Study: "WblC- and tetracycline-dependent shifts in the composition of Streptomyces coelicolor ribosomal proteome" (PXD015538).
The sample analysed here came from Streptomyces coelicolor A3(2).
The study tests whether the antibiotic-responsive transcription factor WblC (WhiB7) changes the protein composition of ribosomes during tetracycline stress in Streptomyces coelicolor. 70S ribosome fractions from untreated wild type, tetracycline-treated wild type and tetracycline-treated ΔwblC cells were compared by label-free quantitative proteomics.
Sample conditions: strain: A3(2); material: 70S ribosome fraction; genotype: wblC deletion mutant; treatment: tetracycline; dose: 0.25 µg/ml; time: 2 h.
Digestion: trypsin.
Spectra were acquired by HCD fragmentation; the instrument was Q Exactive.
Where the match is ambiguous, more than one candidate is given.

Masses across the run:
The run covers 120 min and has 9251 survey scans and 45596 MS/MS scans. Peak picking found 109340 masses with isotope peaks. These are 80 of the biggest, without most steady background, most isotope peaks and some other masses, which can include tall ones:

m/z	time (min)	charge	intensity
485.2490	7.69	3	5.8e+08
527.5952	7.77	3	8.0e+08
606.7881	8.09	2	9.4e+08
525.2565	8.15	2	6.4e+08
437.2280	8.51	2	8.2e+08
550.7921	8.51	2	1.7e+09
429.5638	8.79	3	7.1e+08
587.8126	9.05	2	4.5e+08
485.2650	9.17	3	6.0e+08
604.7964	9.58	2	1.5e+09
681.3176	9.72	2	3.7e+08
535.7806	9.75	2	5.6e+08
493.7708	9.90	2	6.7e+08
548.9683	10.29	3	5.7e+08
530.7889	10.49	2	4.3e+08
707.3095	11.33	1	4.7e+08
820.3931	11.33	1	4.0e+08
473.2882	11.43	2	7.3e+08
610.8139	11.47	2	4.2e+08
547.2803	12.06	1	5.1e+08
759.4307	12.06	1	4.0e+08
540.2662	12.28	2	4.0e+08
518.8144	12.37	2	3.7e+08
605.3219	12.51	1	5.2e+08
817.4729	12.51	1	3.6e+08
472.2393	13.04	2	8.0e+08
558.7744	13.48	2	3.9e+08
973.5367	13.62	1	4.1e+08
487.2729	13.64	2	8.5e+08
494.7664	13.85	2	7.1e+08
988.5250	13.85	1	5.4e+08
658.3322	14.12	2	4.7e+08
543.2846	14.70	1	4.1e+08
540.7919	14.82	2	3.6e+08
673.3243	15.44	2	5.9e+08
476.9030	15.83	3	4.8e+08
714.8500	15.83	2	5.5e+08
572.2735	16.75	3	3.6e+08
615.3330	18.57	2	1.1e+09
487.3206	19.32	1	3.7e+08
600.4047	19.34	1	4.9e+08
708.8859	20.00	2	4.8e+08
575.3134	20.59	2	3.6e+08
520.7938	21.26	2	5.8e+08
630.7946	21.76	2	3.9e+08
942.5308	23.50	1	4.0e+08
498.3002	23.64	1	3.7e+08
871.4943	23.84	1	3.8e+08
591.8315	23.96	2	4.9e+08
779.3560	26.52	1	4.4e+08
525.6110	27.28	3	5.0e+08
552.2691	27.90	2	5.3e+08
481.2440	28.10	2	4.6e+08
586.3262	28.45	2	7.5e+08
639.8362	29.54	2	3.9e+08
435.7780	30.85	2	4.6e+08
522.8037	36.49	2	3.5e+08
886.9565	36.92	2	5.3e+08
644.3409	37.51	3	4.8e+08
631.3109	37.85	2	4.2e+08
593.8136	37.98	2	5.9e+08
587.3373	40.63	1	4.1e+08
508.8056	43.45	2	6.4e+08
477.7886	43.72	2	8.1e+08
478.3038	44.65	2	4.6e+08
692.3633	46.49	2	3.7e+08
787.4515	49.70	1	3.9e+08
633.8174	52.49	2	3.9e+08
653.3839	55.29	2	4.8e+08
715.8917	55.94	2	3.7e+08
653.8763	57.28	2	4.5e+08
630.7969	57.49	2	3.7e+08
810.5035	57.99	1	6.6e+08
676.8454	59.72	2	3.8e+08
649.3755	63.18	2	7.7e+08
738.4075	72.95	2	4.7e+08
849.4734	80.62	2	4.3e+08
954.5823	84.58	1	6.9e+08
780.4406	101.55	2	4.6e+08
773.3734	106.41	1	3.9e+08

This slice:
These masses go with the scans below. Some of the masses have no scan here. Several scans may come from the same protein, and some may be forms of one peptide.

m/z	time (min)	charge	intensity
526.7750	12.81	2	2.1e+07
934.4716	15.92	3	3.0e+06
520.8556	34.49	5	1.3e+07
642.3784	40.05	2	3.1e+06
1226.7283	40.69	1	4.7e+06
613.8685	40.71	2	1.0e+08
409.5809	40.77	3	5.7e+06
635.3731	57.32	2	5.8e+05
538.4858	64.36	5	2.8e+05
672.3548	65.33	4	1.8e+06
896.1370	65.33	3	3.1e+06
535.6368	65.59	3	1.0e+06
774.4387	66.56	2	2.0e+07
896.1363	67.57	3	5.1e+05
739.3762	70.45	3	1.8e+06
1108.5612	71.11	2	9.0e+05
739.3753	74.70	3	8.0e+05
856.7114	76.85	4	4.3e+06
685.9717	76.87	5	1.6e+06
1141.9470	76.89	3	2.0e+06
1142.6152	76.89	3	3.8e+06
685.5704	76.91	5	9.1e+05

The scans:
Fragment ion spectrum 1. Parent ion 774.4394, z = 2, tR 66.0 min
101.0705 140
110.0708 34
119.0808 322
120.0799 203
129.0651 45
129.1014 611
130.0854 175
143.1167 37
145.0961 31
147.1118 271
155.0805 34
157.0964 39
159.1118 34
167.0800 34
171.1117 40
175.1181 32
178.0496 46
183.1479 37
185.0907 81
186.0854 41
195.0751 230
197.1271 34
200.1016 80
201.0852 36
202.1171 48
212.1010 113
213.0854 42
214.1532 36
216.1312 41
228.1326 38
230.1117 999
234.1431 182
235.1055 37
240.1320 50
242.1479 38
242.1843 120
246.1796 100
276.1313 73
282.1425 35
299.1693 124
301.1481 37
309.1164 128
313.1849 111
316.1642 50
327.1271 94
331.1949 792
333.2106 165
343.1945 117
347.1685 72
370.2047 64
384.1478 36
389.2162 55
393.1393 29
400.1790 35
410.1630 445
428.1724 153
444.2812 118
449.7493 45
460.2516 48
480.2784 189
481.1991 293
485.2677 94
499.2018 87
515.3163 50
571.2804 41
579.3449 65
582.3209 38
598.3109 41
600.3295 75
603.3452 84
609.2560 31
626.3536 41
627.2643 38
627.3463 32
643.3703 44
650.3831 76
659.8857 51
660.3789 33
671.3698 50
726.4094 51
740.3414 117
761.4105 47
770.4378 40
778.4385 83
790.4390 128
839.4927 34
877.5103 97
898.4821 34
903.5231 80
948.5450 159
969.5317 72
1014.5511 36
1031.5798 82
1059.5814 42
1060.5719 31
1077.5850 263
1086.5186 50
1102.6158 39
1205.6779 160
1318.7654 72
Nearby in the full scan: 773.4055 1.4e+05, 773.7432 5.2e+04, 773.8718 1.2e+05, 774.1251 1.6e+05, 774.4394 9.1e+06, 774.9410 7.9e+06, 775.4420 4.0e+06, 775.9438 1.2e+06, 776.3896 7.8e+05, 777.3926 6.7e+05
Putative IDs:
#1 TQIKEAVQAVFSVK - 0.99
From: Large ribosomal subunit protein uL23 (rplW, Q9L0D8)
Explained peaks:
101.0705,imm. Q
120.0799,imm. F
129.1014,y1-H2O
130.0854,y1-NH3
147.1118,y1
202.1171,a2
212.1010,b2-H2O
213.0854,b2-NH3
230.1117,b2
246.1796,y2
299.1693,AVQ internal
333.2106,y3
343.1945,b3
370.2047,AVQA internal
449.7493,b8++
480.2784,y4
485.2677,b9++
579.3449,y5
582.3209,b5-H2O
600.3295,b5
603.3452,y11++
643.3703,a6
650.3831,y6
659.8857,y12++
671.3698,b6
761.4105,y7-NH3
770.4378,b7
778.4385,y7
877.5103,y8
898.4821,b8
948.5450,y9
969.5317,b9
1059.5814,y10-H2O
1060.5719,y10-NH3
1077.5850,y10
1205.6779,y11
1318.7654,y12

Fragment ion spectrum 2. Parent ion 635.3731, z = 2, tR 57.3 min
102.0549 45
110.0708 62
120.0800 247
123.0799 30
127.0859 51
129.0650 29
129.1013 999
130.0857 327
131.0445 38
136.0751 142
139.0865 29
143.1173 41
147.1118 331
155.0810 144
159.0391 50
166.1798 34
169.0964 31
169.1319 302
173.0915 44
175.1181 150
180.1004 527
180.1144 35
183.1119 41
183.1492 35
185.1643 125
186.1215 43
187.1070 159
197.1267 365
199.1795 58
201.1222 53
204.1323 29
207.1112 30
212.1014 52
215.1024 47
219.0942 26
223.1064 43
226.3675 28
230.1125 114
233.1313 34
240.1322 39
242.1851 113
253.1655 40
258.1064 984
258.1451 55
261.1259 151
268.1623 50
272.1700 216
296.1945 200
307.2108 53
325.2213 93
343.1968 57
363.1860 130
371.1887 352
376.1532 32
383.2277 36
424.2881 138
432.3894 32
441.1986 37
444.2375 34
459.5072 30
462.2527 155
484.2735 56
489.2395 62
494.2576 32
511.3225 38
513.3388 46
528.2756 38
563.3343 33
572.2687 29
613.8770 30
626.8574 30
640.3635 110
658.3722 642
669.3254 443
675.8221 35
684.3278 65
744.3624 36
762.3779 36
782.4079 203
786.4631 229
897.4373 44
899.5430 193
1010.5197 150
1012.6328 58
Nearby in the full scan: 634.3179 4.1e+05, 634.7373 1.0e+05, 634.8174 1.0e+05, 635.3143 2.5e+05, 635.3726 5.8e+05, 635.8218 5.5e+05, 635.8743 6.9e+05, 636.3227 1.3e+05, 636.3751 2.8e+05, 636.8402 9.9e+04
Putative IDs:
#1 (carb)-DVLLKPVVSEK - 0.90
From: Large ribosomal subunit protein uL23 (rplW, Q9L0D8)
Explained peaks:
102.0549,imm. E
129.1013,y1-H2O
130.0857,y1-NH3
131.0445,a1
147.1118,y1
159.0391,b1
230.1125,a2
258.1064,b2
258.1451,y2-H2O
296.1945,PVV internal
325.2213,KPV internal
343.1968,a3
363.1860,y3
371.1887,b3
383.2277,PVVS internal
424.2881,KPVV internal
444.2375,y4-H2O
462.2527,y4
484.2735,b4
626.8574,parent-NH3++
640.3635,y6-H2O
658.3722,y6
786.4631,y7
899.5430,y8
1012.6328,y9

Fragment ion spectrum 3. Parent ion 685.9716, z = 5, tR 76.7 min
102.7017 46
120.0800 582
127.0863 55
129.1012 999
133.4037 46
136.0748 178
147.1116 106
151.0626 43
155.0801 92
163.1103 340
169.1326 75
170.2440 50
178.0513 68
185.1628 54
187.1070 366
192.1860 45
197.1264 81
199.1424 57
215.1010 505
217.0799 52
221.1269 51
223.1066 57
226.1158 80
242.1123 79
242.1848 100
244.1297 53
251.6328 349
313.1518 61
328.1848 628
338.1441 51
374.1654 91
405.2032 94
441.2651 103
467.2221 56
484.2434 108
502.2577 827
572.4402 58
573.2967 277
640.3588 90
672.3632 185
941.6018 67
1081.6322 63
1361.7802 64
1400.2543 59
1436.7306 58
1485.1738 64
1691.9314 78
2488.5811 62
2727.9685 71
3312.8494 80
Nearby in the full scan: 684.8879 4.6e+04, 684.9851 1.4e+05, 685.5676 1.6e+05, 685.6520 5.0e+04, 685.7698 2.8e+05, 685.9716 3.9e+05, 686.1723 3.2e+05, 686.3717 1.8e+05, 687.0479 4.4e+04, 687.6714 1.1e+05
Putative IDs:
#1 DVLLKPVVSEKSYALLDENKYTFVVAPGSNK as its M+2 isotope - 0.85
From: Large ribosomal subunit protein uL23 (rplW, Q9L0D8)
Explained peaks:
120.0800,imm. F
127.0863,PG-CO internal
129.1012,y1-H2O
136.0748,imm. Y
147.1116,y1
155.0801,PG internal
169.1326,PV-CO internal
187.1070,a2
197.1264,PV internal
199.1424,VV internal
215.1010,b2
217.0799,SE internal
226.1158,APG internal
242.1123,PGS internal
242.1848,LK internal
244.1297,y2-NH3
251.6328,y5++
328.1848,b3
405.2032,y4
441.2651,b4
484.2434,y5-H2O
502.2577,y5
573.2967,y6
640.3588,PVVSEK internal
672.3632,y7

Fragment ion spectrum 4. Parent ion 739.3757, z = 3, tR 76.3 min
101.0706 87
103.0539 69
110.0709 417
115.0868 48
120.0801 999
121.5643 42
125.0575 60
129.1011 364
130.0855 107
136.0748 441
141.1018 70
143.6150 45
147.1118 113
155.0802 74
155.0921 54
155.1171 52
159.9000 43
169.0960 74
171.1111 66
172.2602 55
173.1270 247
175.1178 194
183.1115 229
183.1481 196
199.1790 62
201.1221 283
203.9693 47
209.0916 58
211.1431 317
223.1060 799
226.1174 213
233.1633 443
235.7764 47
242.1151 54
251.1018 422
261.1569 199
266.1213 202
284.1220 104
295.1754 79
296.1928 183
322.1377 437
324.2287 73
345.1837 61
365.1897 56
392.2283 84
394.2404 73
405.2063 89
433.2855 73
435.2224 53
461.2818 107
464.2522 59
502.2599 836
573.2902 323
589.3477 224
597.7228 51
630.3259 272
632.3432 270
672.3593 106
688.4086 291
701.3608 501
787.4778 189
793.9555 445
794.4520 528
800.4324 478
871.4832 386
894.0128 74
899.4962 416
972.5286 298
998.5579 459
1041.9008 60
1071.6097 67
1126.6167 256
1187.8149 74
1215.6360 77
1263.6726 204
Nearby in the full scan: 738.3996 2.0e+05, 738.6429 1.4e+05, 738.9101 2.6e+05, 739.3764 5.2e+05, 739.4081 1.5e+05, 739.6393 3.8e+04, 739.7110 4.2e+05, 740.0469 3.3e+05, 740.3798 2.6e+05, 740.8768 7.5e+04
Putative IDs:
#1 SYALLDENKYTFVVAPGSNK - 0.90
From: Large ribosomal subunit protein uL23 (rplW, Q9L0D8)
Explained peaks:
120.0801,imm. F
129.1011,y1-H2O
130.0855,y1-NH3
136.0748,imm. Y
147.1118,y1
223.1060,a2
226.1174,APG internal
251.1018,b2
261.1569,y2
322.1377,b3
405.2063,y4
435.2224,b4
502.2599,y5
573.2902,y6
672.3593,y7

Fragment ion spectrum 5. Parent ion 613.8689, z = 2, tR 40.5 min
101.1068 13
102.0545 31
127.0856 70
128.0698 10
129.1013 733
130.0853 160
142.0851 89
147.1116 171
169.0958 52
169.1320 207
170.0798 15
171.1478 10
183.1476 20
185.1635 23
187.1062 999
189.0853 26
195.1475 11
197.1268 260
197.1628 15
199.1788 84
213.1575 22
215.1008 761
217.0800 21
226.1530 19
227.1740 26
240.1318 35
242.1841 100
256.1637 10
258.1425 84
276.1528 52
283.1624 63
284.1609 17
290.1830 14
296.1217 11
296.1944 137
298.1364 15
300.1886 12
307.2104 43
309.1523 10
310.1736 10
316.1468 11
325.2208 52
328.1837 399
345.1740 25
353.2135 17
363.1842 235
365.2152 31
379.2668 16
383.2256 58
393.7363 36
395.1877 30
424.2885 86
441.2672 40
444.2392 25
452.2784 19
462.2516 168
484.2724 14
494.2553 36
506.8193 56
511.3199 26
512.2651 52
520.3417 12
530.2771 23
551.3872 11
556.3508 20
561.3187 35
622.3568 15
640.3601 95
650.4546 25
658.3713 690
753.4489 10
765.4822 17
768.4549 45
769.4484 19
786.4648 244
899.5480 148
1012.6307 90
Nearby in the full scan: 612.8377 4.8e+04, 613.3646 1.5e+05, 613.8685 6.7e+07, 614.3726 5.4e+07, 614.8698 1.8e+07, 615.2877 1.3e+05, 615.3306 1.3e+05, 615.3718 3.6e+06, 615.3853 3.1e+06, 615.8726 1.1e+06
Compared with scan 2, this peptide measures about 43.01 Da lighter. Recurring here: that scan's y1, y3, y4, y6, y7, y8 and y9. Shifted by that mass: scan 2's b2 to 215.1008, b3 to 328.1837, b4 to 441.2672.
Putative IDs:
#1 DVLLKPVVSEK - 0.99
From: Large ribosomal subunit protein uL23 (rplW, Q9L0D8)
Explained peaks:
101.1068,imm. K
102.0545,imm. E
129.1013,y1-H2O
130.0853,y1-NH3
147.1116,y1
169.1320,PV-CO internal
185.1635,VL-CO internal
187.1062,a2
189.0853,SE-CO internal
197.1268,PV internal
199.1788,LL-CO internal
213.1575,VL internal
215.1008,b2
217.0800,SE internal
226.1530,KP internal
227.1740,LL internal
242.1841,LK internal
258.1425,y2-H2O
276.1528,y2
296.1944,PVV internal
298.1364,VSE-H2O internal
300.1886,a3
310.1736,b3-H2O
316.1468,VSE internal
325.2208,KPV internal
328.1837,b3
345.1740,y3-H2O
363.1842,y3
383.2256,PVVS internal
393.7363,y7++
424.2885,KPVV internal
441.2672,b4
444.2392,y4-H2O
462.2516,y4
506.8193,y9++
512.2651,PVVSE internal
556.3508,y10++
561.3187,y5
640.3601,y6-H2O
658.3713,y6
765.4822,b7
768.4549,y7-H2O
786.4648,y7
899.5480,y8
1012.6307,y9

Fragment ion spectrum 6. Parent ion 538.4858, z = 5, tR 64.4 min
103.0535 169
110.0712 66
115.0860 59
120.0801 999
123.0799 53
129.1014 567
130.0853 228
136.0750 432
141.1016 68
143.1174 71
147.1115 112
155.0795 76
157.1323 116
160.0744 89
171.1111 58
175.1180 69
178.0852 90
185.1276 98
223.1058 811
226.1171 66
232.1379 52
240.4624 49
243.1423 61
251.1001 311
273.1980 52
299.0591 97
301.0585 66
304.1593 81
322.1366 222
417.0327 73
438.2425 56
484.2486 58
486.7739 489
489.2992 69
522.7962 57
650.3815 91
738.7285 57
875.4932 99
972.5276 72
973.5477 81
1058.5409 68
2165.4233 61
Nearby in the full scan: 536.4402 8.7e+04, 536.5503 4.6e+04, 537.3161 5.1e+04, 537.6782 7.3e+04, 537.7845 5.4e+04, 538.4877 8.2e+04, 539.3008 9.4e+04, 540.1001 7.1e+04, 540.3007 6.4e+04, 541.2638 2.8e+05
Putative IDs:
#1 SYALLDENKYTFVVAPGSNKTQIK as its M+2 isotope - 0.90
From: Large ribosomal subunit protein uL23 (rplW, Q9L0D8)
Explained peaks:
120.0801,imm. F
129.1014,y1-H2O
130.0853,y1-NH3
136.0750,imm. Y
143.1174,VA-CO internal
147.1115,y1
155.0795,PG internal
157.1323,AL-CO internal
171.1111,VA internal
185.1276,AL internal
223.1058,a2
226.1171,APG internal
243.1423,NK internal
251.1001,b2
322.1366,b3
438.2425,y8++
484.2486,PGSNK internal
486.7739,y9++
489.2992,y4
875.4932,y8

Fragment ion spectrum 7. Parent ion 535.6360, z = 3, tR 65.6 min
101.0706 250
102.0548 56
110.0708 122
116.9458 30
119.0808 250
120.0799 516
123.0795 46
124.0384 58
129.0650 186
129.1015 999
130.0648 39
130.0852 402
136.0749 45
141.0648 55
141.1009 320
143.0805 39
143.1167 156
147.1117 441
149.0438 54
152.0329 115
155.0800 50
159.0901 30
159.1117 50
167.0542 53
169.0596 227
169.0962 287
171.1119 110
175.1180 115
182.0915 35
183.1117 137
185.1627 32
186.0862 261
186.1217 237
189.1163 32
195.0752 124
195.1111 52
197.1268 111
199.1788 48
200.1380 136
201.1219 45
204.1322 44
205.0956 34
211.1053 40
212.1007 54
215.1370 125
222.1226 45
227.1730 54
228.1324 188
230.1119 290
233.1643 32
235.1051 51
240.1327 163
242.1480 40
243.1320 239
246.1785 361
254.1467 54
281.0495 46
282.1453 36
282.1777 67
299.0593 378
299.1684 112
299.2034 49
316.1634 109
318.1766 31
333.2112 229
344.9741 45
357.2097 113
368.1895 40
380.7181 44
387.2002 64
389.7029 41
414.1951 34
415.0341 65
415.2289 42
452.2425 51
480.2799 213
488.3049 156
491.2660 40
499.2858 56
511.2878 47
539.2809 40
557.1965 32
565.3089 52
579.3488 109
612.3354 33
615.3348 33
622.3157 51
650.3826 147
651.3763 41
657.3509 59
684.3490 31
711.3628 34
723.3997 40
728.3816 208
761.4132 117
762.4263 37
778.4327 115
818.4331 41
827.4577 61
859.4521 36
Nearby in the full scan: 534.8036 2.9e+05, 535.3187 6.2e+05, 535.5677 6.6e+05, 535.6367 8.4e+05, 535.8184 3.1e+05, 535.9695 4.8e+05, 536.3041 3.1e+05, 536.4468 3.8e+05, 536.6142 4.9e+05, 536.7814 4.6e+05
Compared with scan 1, the neutral mass is about 57.02 Da heavier. Shared peaks include scan 1's b2, y1, y2, y3, y4, y5, y6 and y7. Moved by the same mass: scan 1's b5 to 657.3509, b6 to 728.3816, b7 to 827.4577.
Putative IDs:
#1 TQIK(cam)EAVQAVFSVK - 0.60
#2 TQIKE(cam)AVQAVFSVK - 0.10
From: Large ribosomal subunit protein uL23 (rplW, Q9L0D8), if the peptide is right
Explained peaks (best match):
101.0706,imm. Q
102.0548,imm. E
120.0799,imm. F
129.1015,y1-H2O
130.0852,y1-NH3
147.1117,y1
212.1007,b2-H2O
230.1119,b2
246.1785,y2
299.1684,AVQ internal
318.1766,AVF internal
333.2112,y3
380.7181,y7-H2O++
480.2799,y4
499.2858,IK(cam)EA internal
511.2878,b4-NH3
579.3488,y5
650.3826,y6
657.3509,b5
711.3628,b6-NH3
728.3816,b6
761.4132,y7-NH3
778.4327,y7
827.4577,b7

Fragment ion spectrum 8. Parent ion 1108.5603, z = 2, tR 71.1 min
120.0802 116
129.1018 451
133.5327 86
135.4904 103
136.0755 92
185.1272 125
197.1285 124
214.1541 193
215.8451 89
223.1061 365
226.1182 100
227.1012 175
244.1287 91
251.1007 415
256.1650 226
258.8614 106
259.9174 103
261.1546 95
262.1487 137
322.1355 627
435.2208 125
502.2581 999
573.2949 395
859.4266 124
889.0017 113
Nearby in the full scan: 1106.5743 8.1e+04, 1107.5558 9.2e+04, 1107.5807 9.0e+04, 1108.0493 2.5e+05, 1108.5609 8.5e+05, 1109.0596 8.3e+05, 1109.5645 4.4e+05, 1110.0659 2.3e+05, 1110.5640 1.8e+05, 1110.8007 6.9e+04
Same neutral mass as scan 4, in a different charge state, but 5 min earlier. The peaks in common include that scan's b2, b3, b4, y2, y5 and y6.
Putative IDs:
#1 SYALLDENKYTFVVAPGSNK - 0.90
From: Large ribosomal subunit protein uL23 (rplW, Q9L0D8)
Explained peaks:
120.0802,imm. F
129.1018,y1-H2O
136.0755,imm. Y
185.1272,AL internal
223.1061,a2
226.1182,APG internal
244.1287,y2-NH3
251.1007,b2
261.1546,y2
322.1355,b3
435.2208,b4
502.2581,y5
573.2949,y6

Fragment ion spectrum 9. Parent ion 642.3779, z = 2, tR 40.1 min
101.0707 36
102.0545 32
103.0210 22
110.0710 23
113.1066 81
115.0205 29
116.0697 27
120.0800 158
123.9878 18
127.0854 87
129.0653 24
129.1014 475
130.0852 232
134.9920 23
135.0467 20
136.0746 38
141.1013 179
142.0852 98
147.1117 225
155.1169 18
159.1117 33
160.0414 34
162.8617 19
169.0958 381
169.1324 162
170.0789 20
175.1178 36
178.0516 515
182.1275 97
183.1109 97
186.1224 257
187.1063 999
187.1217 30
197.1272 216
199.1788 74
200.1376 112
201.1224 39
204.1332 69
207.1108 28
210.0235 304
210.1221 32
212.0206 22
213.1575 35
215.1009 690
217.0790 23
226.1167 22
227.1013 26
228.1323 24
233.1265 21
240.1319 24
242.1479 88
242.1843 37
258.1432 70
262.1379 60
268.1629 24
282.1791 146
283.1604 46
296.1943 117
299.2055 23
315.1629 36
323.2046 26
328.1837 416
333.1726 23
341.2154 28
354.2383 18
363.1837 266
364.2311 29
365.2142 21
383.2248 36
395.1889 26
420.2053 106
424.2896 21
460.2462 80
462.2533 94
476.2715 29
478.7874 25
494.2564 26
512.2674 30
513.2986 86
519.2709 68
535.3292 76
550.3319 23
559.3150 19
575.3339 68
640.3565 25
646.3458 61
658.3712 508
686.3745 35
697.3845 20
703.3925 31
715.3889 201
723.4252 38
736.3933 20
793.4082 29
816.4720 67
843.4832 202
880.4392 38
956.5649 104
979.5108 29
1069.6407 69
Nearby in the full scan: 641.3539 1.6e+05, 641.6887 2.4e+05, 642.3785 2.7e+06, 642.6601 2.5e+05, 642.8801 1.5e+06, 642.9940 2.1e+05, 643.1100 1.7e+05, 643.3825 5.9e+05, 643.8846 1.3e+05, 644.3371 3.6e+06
Compared with scan 5, this peptide measures about 57.02 Da heavier. Recurring here: scan 5's b2, b3, y1, y3, y4 and y6. Moved by the same mass, divided by the ion's charge: that scan's y7 to 843.4832, y8 to 956.5649, y9 to 1069.6407, y9++ to 535.3292.
Putative IDs:
#1 DVLLK(cam)PVVSEK - 0.60
#2 DVLLKPVVSE(cam)K - 0.10
From: Large ribosomal subunit protein uL23 (rplW, Q9L0D8), if the peptide is right
Explained peaks (best match):
102.0545,imm. E
129.1014,y1-H2O
130.0852,y1-NH3
147.1117,y1
187.1063,a2
215.1009,b2
258.1432,y2-H2O
296.1943,PVV internal
328.1837,b3
363.1837,y3
383.2248,PVVS internal
462.2533,y4
478.7874,y8++
512.2674,PVVSE internal
535.3292,y9++
640.3565,y6-H2O
658.3712,y6
723.4252,b6
843.4832,y7
956.5649,y8
1069.6407,y9

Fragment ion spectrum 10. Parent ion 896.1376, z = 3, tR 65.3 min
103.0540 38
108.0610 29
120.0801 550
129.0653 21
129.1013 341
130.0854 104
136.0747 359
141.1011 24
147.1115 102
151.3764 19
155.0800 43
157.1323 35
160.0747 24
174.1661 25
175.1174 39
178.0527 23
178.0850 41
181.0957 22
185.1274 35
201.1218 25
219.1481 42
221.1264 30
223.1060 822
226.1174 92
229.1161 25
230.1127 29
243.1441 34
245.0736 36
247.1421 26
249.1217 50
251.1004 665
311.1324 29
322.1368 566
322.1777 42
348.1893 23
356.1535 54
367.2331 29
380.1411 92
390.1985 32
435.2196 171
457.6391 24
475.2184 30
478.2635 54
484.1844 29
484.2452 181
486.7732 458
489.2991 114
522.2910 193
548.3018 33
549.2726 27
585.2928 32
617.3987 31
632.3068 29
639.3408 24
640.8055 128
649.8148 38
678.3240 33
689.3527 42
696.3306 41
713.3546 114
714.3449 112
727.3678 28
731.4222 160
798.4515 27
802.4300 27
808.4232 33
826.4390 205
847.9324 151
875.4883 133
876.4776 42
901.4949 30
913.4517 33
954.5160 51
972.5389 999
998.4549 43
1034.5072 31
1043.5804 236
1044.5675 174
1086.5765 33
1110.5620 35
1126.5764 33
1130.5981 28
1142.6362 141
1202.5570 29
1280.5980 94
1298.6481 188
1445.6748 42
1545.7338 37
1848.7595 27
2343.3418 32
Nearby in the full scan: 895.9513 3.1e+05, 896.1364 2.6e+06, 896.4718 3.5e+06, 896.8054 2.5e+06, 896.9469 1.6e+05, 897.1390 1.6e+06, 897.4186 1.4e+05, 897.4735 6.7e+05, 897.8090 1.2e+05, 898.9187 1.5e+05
Compared with scan 8, this peptide measures about 470.28 Da heavier. The peaks in common include scan 8's b2, b3 and b4. Moved by the same mass: scan 8's y5 to 972.5389 (y9 here), y6 to 1043.5804 (y10 here).
Putative IDs:
#1 SYALLDENKYTFVVAPGSNKTQIK - 0.99
From: Large ribosomal subunit protein uL23 (rplW, Q9L0D8)
Explained peaks:
120.0801,imm. F
129.1013,y1-H2O
130.0854,y1-NH3
136.0747,imm. Y
147.1115,y1
155.0800,PG internal
157.1323,AL-CO internal
185.1274,AL internal
201.1218,LD-CO internal
219.1481,FV-CO internal
221.1264,TF-CO internal
223.1060,a2
226.1174,APG internal
229.1161,LD internal
230.1127,TQ internal
243.1441,NK internal
245.0736,DE internal
247.1421,FV internal
249.1217,TF internal
251.1004,b2
322.1368,b3
348.1893,YAL internal
356.1535,PGSN internal
367.2331,VVAP internal
435.2196,b4
478.2635,y9-NH3++
484.2452,PGSNK internal
486.7732,y9++
489.2991,y4
522.2910,y10++
548.3018,b5
585.2928,PGSNKT internal
617.3987,y5
640.8055,b11-H2O++
649.8148,b11++
714.3449,b12-H2O++
875.4883,y8
972.5389,y9
1034.5072,b9
1043.5804,y10
1142.6362,y11
1280.5980,b11-H2O
1445.6748,b12

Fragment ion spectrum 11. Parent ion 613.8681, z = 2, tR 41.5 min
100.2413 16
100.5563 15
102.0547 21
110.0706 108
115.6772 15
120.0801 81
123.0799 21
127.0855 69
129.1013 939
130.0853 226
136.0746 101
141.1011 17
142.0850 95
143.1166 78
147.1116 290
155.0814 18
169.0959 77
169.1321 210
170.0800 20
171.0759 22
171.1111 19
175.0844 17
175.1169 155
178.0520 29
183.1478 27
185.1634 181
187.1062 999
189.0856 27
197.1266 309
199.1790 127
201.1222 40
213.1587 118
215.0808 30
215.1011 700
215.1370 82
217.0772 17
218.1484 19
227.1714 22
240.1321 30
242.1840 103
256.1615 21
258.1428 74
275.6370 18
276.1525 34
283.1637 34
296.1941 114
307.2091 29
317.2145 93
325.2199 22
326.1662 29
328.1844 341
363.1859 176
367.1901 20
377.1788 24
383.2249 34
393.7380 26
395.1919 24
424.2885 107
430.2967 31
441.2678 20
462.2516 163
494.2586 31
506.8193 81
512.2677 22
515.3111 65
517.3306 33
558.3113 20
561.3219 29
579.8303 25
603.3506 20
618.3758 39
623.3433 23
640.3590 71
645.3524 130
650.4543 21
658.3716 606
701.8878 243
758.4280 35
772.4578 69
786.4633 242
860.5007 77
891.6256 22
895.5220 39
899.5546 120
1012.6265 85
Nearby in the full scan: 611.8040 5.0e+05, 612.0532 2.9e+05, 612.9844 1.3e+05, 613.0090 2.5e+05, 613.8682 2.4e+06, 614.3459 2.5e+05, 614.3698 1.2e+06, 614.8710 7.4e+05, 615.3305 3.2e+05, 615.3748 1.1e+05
Same precursor as scan 5. Shared peaks include that scan's y4, y5, y6, y7, y7++, y8, y9 and y9++.
Putative IDs:
#1 DVLLKPVVSEK - 0.99
From: Large ribosomal subunit protein uL23 (rplW, Q9L0D8)
Explained peaks:
102.0547,imm. E
129.1013,y1-H2O
130.0853,y1-NH3
147.1116,y1
169.1321,PV-CO internal
185.1634,VL-CO internal
187.1062,a2
197.1266,PV internal
199.1790,LL-CO internal
213.1587,VL internal
215.1011,b2
227.1714,LL internal
242.1840,LK internal
258.1428,y2-H2O
276.1525,y2
296.1941,PVV internal
325.2199,KPV internal
328.1844,b3
363.1859,y3
383.2249,PVVS internal
393.7380,y7++
424.2885,KPVV internal
441.2678,b4
462.2516,y4
506.8193,y9++
512.2677,PVVSE internal
561.3219,y5
640.3590,y6-H2O
658.3716,y6
786.4633,y7
899.5546,y8
1012.6265,y9

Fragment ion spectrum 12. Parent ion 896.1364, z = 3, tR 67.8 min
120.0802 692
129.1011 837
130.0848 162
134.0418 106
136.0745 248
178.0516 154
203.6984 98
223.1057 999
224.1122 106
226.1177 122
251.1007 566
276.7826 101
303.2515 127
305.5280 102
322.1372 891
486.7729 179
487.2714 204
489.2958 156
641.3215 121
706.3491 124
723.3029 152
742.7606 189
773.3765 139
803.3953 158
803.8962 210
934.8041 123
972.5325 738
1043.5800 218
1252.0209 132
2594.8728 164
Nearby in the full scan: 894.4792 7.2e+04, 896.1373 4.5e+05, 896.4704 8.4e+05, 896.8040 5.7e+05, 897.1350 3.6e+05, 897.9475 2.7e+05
The same precursor as scan 10, but 3 min later. Recurring here: scan 10's b2, b3, y4, y9, y9++ and y10.
Putative IDs:
#1 SYALLDENKYTFVVAPGSNKTQIK - 0.60
From: Large ribosomal subunit protein uL23 (rplW, Q9L0D8), if the peptide is right
Explained peaks:
120.0802,imm. F
129.1011,y1-H2O
130.0848,y1-NH3
136.0745,imm. Y
223.1057,a2
226.1177,APG internal
251.1007,b2
322.1372,b3
486.7729,y9++
487.2714,y9++ isotope
489.2958,y4
972.5325,y9
1043.5800,y10

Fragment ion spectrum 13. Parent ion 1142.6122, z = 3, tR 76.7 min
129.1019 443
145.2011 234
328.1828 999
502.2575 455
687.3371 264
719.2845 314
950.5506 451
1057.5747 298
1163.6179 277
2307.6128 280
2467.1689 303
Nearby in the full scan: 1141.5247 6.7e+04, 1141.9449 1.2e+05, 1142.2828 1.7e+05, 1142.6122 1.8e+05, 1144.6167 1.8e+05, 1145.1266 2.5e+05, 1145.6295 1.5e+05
Putative IDs:
#1 DVLLKPVVSEKSYALLDENKYTFVVAPGSNK as its M+2 isotope - 0.55
From: Large ribosomal subunit protein uL23 (rplW, Q9L0D8), if the peptide is right
Explained peaks:
129.1019,y1-H2O
328.1828,b3
502.2575,y5
1057.5747,b19++
1163.6179,y21-H2O++

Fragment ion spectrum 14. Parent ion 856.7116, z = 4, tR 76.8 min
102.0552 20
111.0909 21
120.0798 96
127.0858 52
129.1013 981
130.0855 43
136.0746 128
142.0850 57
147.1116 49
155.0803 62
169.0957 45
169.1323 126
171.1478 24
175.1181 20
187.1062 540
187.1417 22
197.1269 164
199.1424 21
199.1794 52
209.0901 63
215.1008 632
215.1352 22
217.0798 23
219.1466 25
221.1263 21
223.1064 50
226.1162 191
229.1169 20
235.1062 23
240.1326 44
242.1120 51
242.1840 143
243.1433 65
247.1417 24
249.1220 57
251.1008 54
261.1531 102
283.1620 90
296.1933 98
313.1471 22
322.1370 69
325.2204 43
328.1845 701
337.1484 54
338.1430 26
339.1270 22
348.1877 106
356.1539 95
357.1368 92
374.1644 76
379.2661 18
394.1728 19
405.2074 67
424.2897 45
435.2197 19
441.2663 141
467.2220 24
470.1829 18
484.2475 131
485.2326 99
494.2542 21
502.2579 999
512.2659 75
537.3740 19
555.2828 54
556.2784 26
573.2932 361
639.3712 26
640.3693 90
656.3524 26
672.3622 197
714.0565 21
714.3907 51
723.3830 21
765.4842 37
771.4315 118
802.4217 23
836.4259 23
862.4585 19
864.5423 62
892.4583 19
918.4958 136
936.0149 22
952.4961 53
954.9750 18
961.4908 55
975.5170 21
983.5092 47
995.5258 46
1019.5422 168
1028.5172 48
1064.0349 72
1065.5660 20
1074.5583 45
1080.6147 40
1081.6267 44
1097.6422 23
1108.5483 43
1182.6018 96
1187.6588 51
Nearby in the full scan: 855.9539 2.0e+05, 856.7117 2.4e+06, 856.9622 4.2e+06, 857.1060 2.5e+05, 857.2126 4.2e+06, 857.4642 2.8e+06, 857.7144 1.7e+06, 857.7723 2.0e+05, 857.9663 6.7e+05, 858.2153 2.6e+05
Against scan 8, the neutral mass is about 1207.71 Da heavier. Shared peaks include that scan's y2, y5 and y6.
Putative IDs:
#1 DVLLKPVVSEKSYALLDENKYTFVVAPGSNK - 0.99
From: Large ribosomal subunit protein uL23 (rplW, Q9L0D8)
Explained peaks:
102.0552,imm. E
120.0798,imm. F
127.0858,PG-CO internal
129.1013,y1-H2O
130.0855,y1-NH3
136.0746,imm. Y
147.1116,y1
155.0803,PG internal
169.0957,AP internal
169.1323,PV-CO internal
171.1478,VV-CO internal
187.1062,a2
197.1269,PV internal
199.1424,VV internal
215.1008,b2
217.0798,SE internal
219.1466,FV-CO internal
221.1263,TF-CO internal
223.1064,SY-CO internal
226.1162,APG internal
229.1169,LD internal
235.1062,YA internal
242.1120,PGS internal
242.1840,LK internal
243.1433,y2-H2O
247.1417,FV internal
249.1220,TF internal
251.1008,SY internal
261.1531,y2
296.1933,PVV internal
313.1471,APGS internal
322.1370,SYA internal
325.2204,KPV internal
328.1845,b3
348.1877,y3
356.1539,PGSN internal
405.2074,y4
424.2897,KPVV internal
435.2197,SYAL internal
441.2663,b4
484.2475,y5-H2O
485.2326,y5-NH3
502.2579,y5
512.2659,PVVSE internal
555.2828,y6-H2O
573.2932,y6
639.3712,b12-H2O++
672.3622,y7
765.4842,b7
771.4315,y8
802.4217,b21+++
864.5423,b8
918.4958,y9
936.0149,b17++
952.4961,y26+++
983.5092,y18++
1019.5422,y10
1080.6147,b10
1081.6267,b10 isotope
1108.5483,y20++
1182.6018,y11

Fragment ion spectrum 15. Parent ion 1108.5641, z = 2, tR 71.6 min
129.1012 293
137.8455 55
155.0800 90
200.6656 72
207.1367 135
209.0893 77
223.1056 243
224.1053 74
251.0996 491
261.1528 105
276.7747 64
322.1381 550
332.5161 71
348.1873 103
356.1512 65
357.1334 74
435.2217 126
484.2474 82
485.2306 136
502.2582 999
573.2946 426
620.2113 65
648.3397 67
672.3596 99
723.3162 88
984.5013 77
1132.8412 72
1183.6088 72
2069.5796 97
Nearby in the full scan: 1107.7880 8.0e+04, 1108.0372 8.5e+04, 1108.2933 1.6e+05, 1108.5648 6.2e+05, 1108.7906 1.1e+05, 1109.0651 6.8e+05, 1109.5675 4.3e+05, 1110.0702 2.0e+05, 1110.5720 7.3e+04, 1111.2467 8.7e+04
Same precursor as scan 8. The peaks in common include that scan's b2, b3, b4, y2, y5 and y6.
Putative IDs:
#1 SYALLDENKYTFVVAPGSNK - 0.90
From: Large ribosomal subunit protein uL23 (rplW, Q9L0D8)
Explained peaks:
129.1012,y1-H2O
155.0800,PG internal
223.1056,a2
251.0996,b2
261.1528,y2
322.1381,b3
348.1873,y3
356.1512,PGSN internal
435.2217,b4
484.2474,y5-H2O
485.2306,y5-NH3
502.2582,y5
573.2946,y6
672.3596,y7

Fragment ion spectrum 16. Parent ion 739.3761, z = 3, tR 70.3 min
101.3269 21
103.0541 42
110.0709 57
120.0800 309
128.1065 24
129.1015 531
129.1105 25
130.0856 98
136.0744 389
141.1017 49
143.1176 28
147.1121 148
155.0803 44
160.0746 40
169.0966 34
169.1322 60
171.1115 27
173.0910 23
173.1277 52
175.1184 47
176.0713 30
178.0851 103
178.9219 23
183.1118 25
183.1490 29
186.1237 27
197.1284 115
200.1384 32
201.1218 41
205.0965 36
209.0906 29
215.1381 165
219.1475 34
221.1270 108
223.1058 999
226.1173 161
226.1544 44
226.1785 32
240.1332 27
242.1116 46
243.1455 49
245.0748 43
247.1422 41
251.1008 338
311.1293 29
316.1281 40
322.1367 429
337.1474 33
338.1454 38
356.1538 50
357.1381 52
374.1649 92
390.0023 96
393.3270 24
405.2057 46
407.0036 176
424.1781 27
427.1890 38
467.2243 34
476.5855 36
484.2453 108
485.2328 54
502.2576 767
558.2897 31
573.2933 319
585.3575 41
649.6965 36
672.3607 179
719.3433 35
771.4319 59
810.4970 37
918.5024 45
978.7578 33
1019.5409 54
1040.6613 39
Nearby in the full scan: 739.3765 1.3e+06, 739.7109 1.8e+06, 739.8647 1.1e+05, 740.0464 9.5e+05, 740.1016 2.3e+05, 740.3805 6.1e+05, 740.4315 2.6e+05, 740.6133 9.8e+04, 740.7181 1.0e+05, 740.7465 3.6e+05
The same neutral mass as scan 8, in a different charge state. The peaks in common include that scan's b2, b3, y5 and y6.
Putative IDs:
#1 SYALLDENKYTFVVAPGSNK - 0.99
From: Large ribosomal subunit protein uL23 (rplW, Q9L0D8)
Explained peaks:
120.0800,imm. F
129.1015,y1-H2O
130.0856,y1-NH3
136.0744,imm. Y
141.1017,AP-CO internal
143.1176,VA-CO internal
147.1121,y1
155.0803,PG internal
169.0966,AP internal
171.1115,VA internal
219.1475,FV-CO internal
223.1058,a2
226.1173,APG internal
242.1116,PGS internal
245.0748,DE internal
247.1422,FV internal
251.1008,b2
322.1367,b3
356.1538,PGSN internal
405.2057,y4
484.2453,y5-H2O
485.2328,y5-NH3
502.2576,y5
573.2933,y6
672.3607,y7
771.4319,y8
918.5024,y9
1019.5409,y10

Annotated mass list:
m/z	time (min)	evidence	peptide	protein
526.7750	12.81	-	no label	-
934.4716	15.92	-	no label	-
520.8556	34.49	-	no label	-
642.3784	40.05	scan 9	DVLLK(cam)PVVSEK (uncertain)	rplW, if the peptide is right
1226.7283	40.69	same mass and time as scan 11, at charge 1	DVLLKPVVSEK	rplW
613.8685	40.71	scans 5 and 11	DVLLKPVVSEK	rplW
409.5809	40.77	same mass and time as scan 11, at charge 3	DVLLKPVVSEK	rplW
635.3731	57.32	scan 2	(carb)-DVLLKPVVSEK	rplW
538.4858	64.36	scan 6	SYALLDENKYTFVVAPGSNKTQIK as its M+2 isotope	rplW
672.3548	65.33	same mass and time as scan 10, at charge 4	SYALLDENKYTFVVAPGSNKTQIK	rplW
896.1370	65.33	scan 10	SYALLDENKYTFVVAPGSNKTQIK	rplW
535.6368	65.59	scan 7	TQIK(cam)EAVQAVFSVK (uncertain)	rplW, if the peptide is right
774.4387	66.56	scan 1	TQIKEAVQAVFSVK	rplW
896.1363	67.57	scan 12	SYALLDENKYTFVVAPGSNKTQIK (uncertain)	rplW, if the peptide is right
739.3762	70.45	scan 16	SYALLDENKYTFVVAPGSNK	rplW
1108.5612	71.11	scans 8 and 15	SYALLDENKYTFVVAPGSNK	rplW
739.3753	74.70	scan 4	SYALLDENKYTFVVAPGSNK	rplW
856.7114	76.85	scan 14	DVLLKPVVSEKSYALLDENKYTFVVAPGSNK	rplW
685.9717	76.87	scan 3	DVLLKPVVSEKSYALLDENKYTFVVAPGSNK as its M+2 isotope	rplW
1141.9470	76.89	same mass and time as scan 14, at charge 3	DVLLKPVVSEKSYALLDENKYTFVVAPGSNK	rplW
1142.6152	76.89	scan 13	DVLLKPVVSEKSYALLDENKYTFVVAPGSNK as its M+2 isotope (uncertain)	rplW, if the peptide is right
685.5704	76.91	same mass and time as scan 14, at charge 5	DVLLKPVVSEKSYALLDENKYTFVVAPGSNK	rplW

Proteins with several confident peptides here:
- Scans 1, 2, 3, 4, 5, 6, 8, 10, 11, 14, 15 and 16: 5 peptides of Large ribosomal subunit protein uL23 (rplW, Q9L0D8). These scans cover residues 48-92 of its 139 residues. Scans 7, 9, 12 and 13 may belong here too.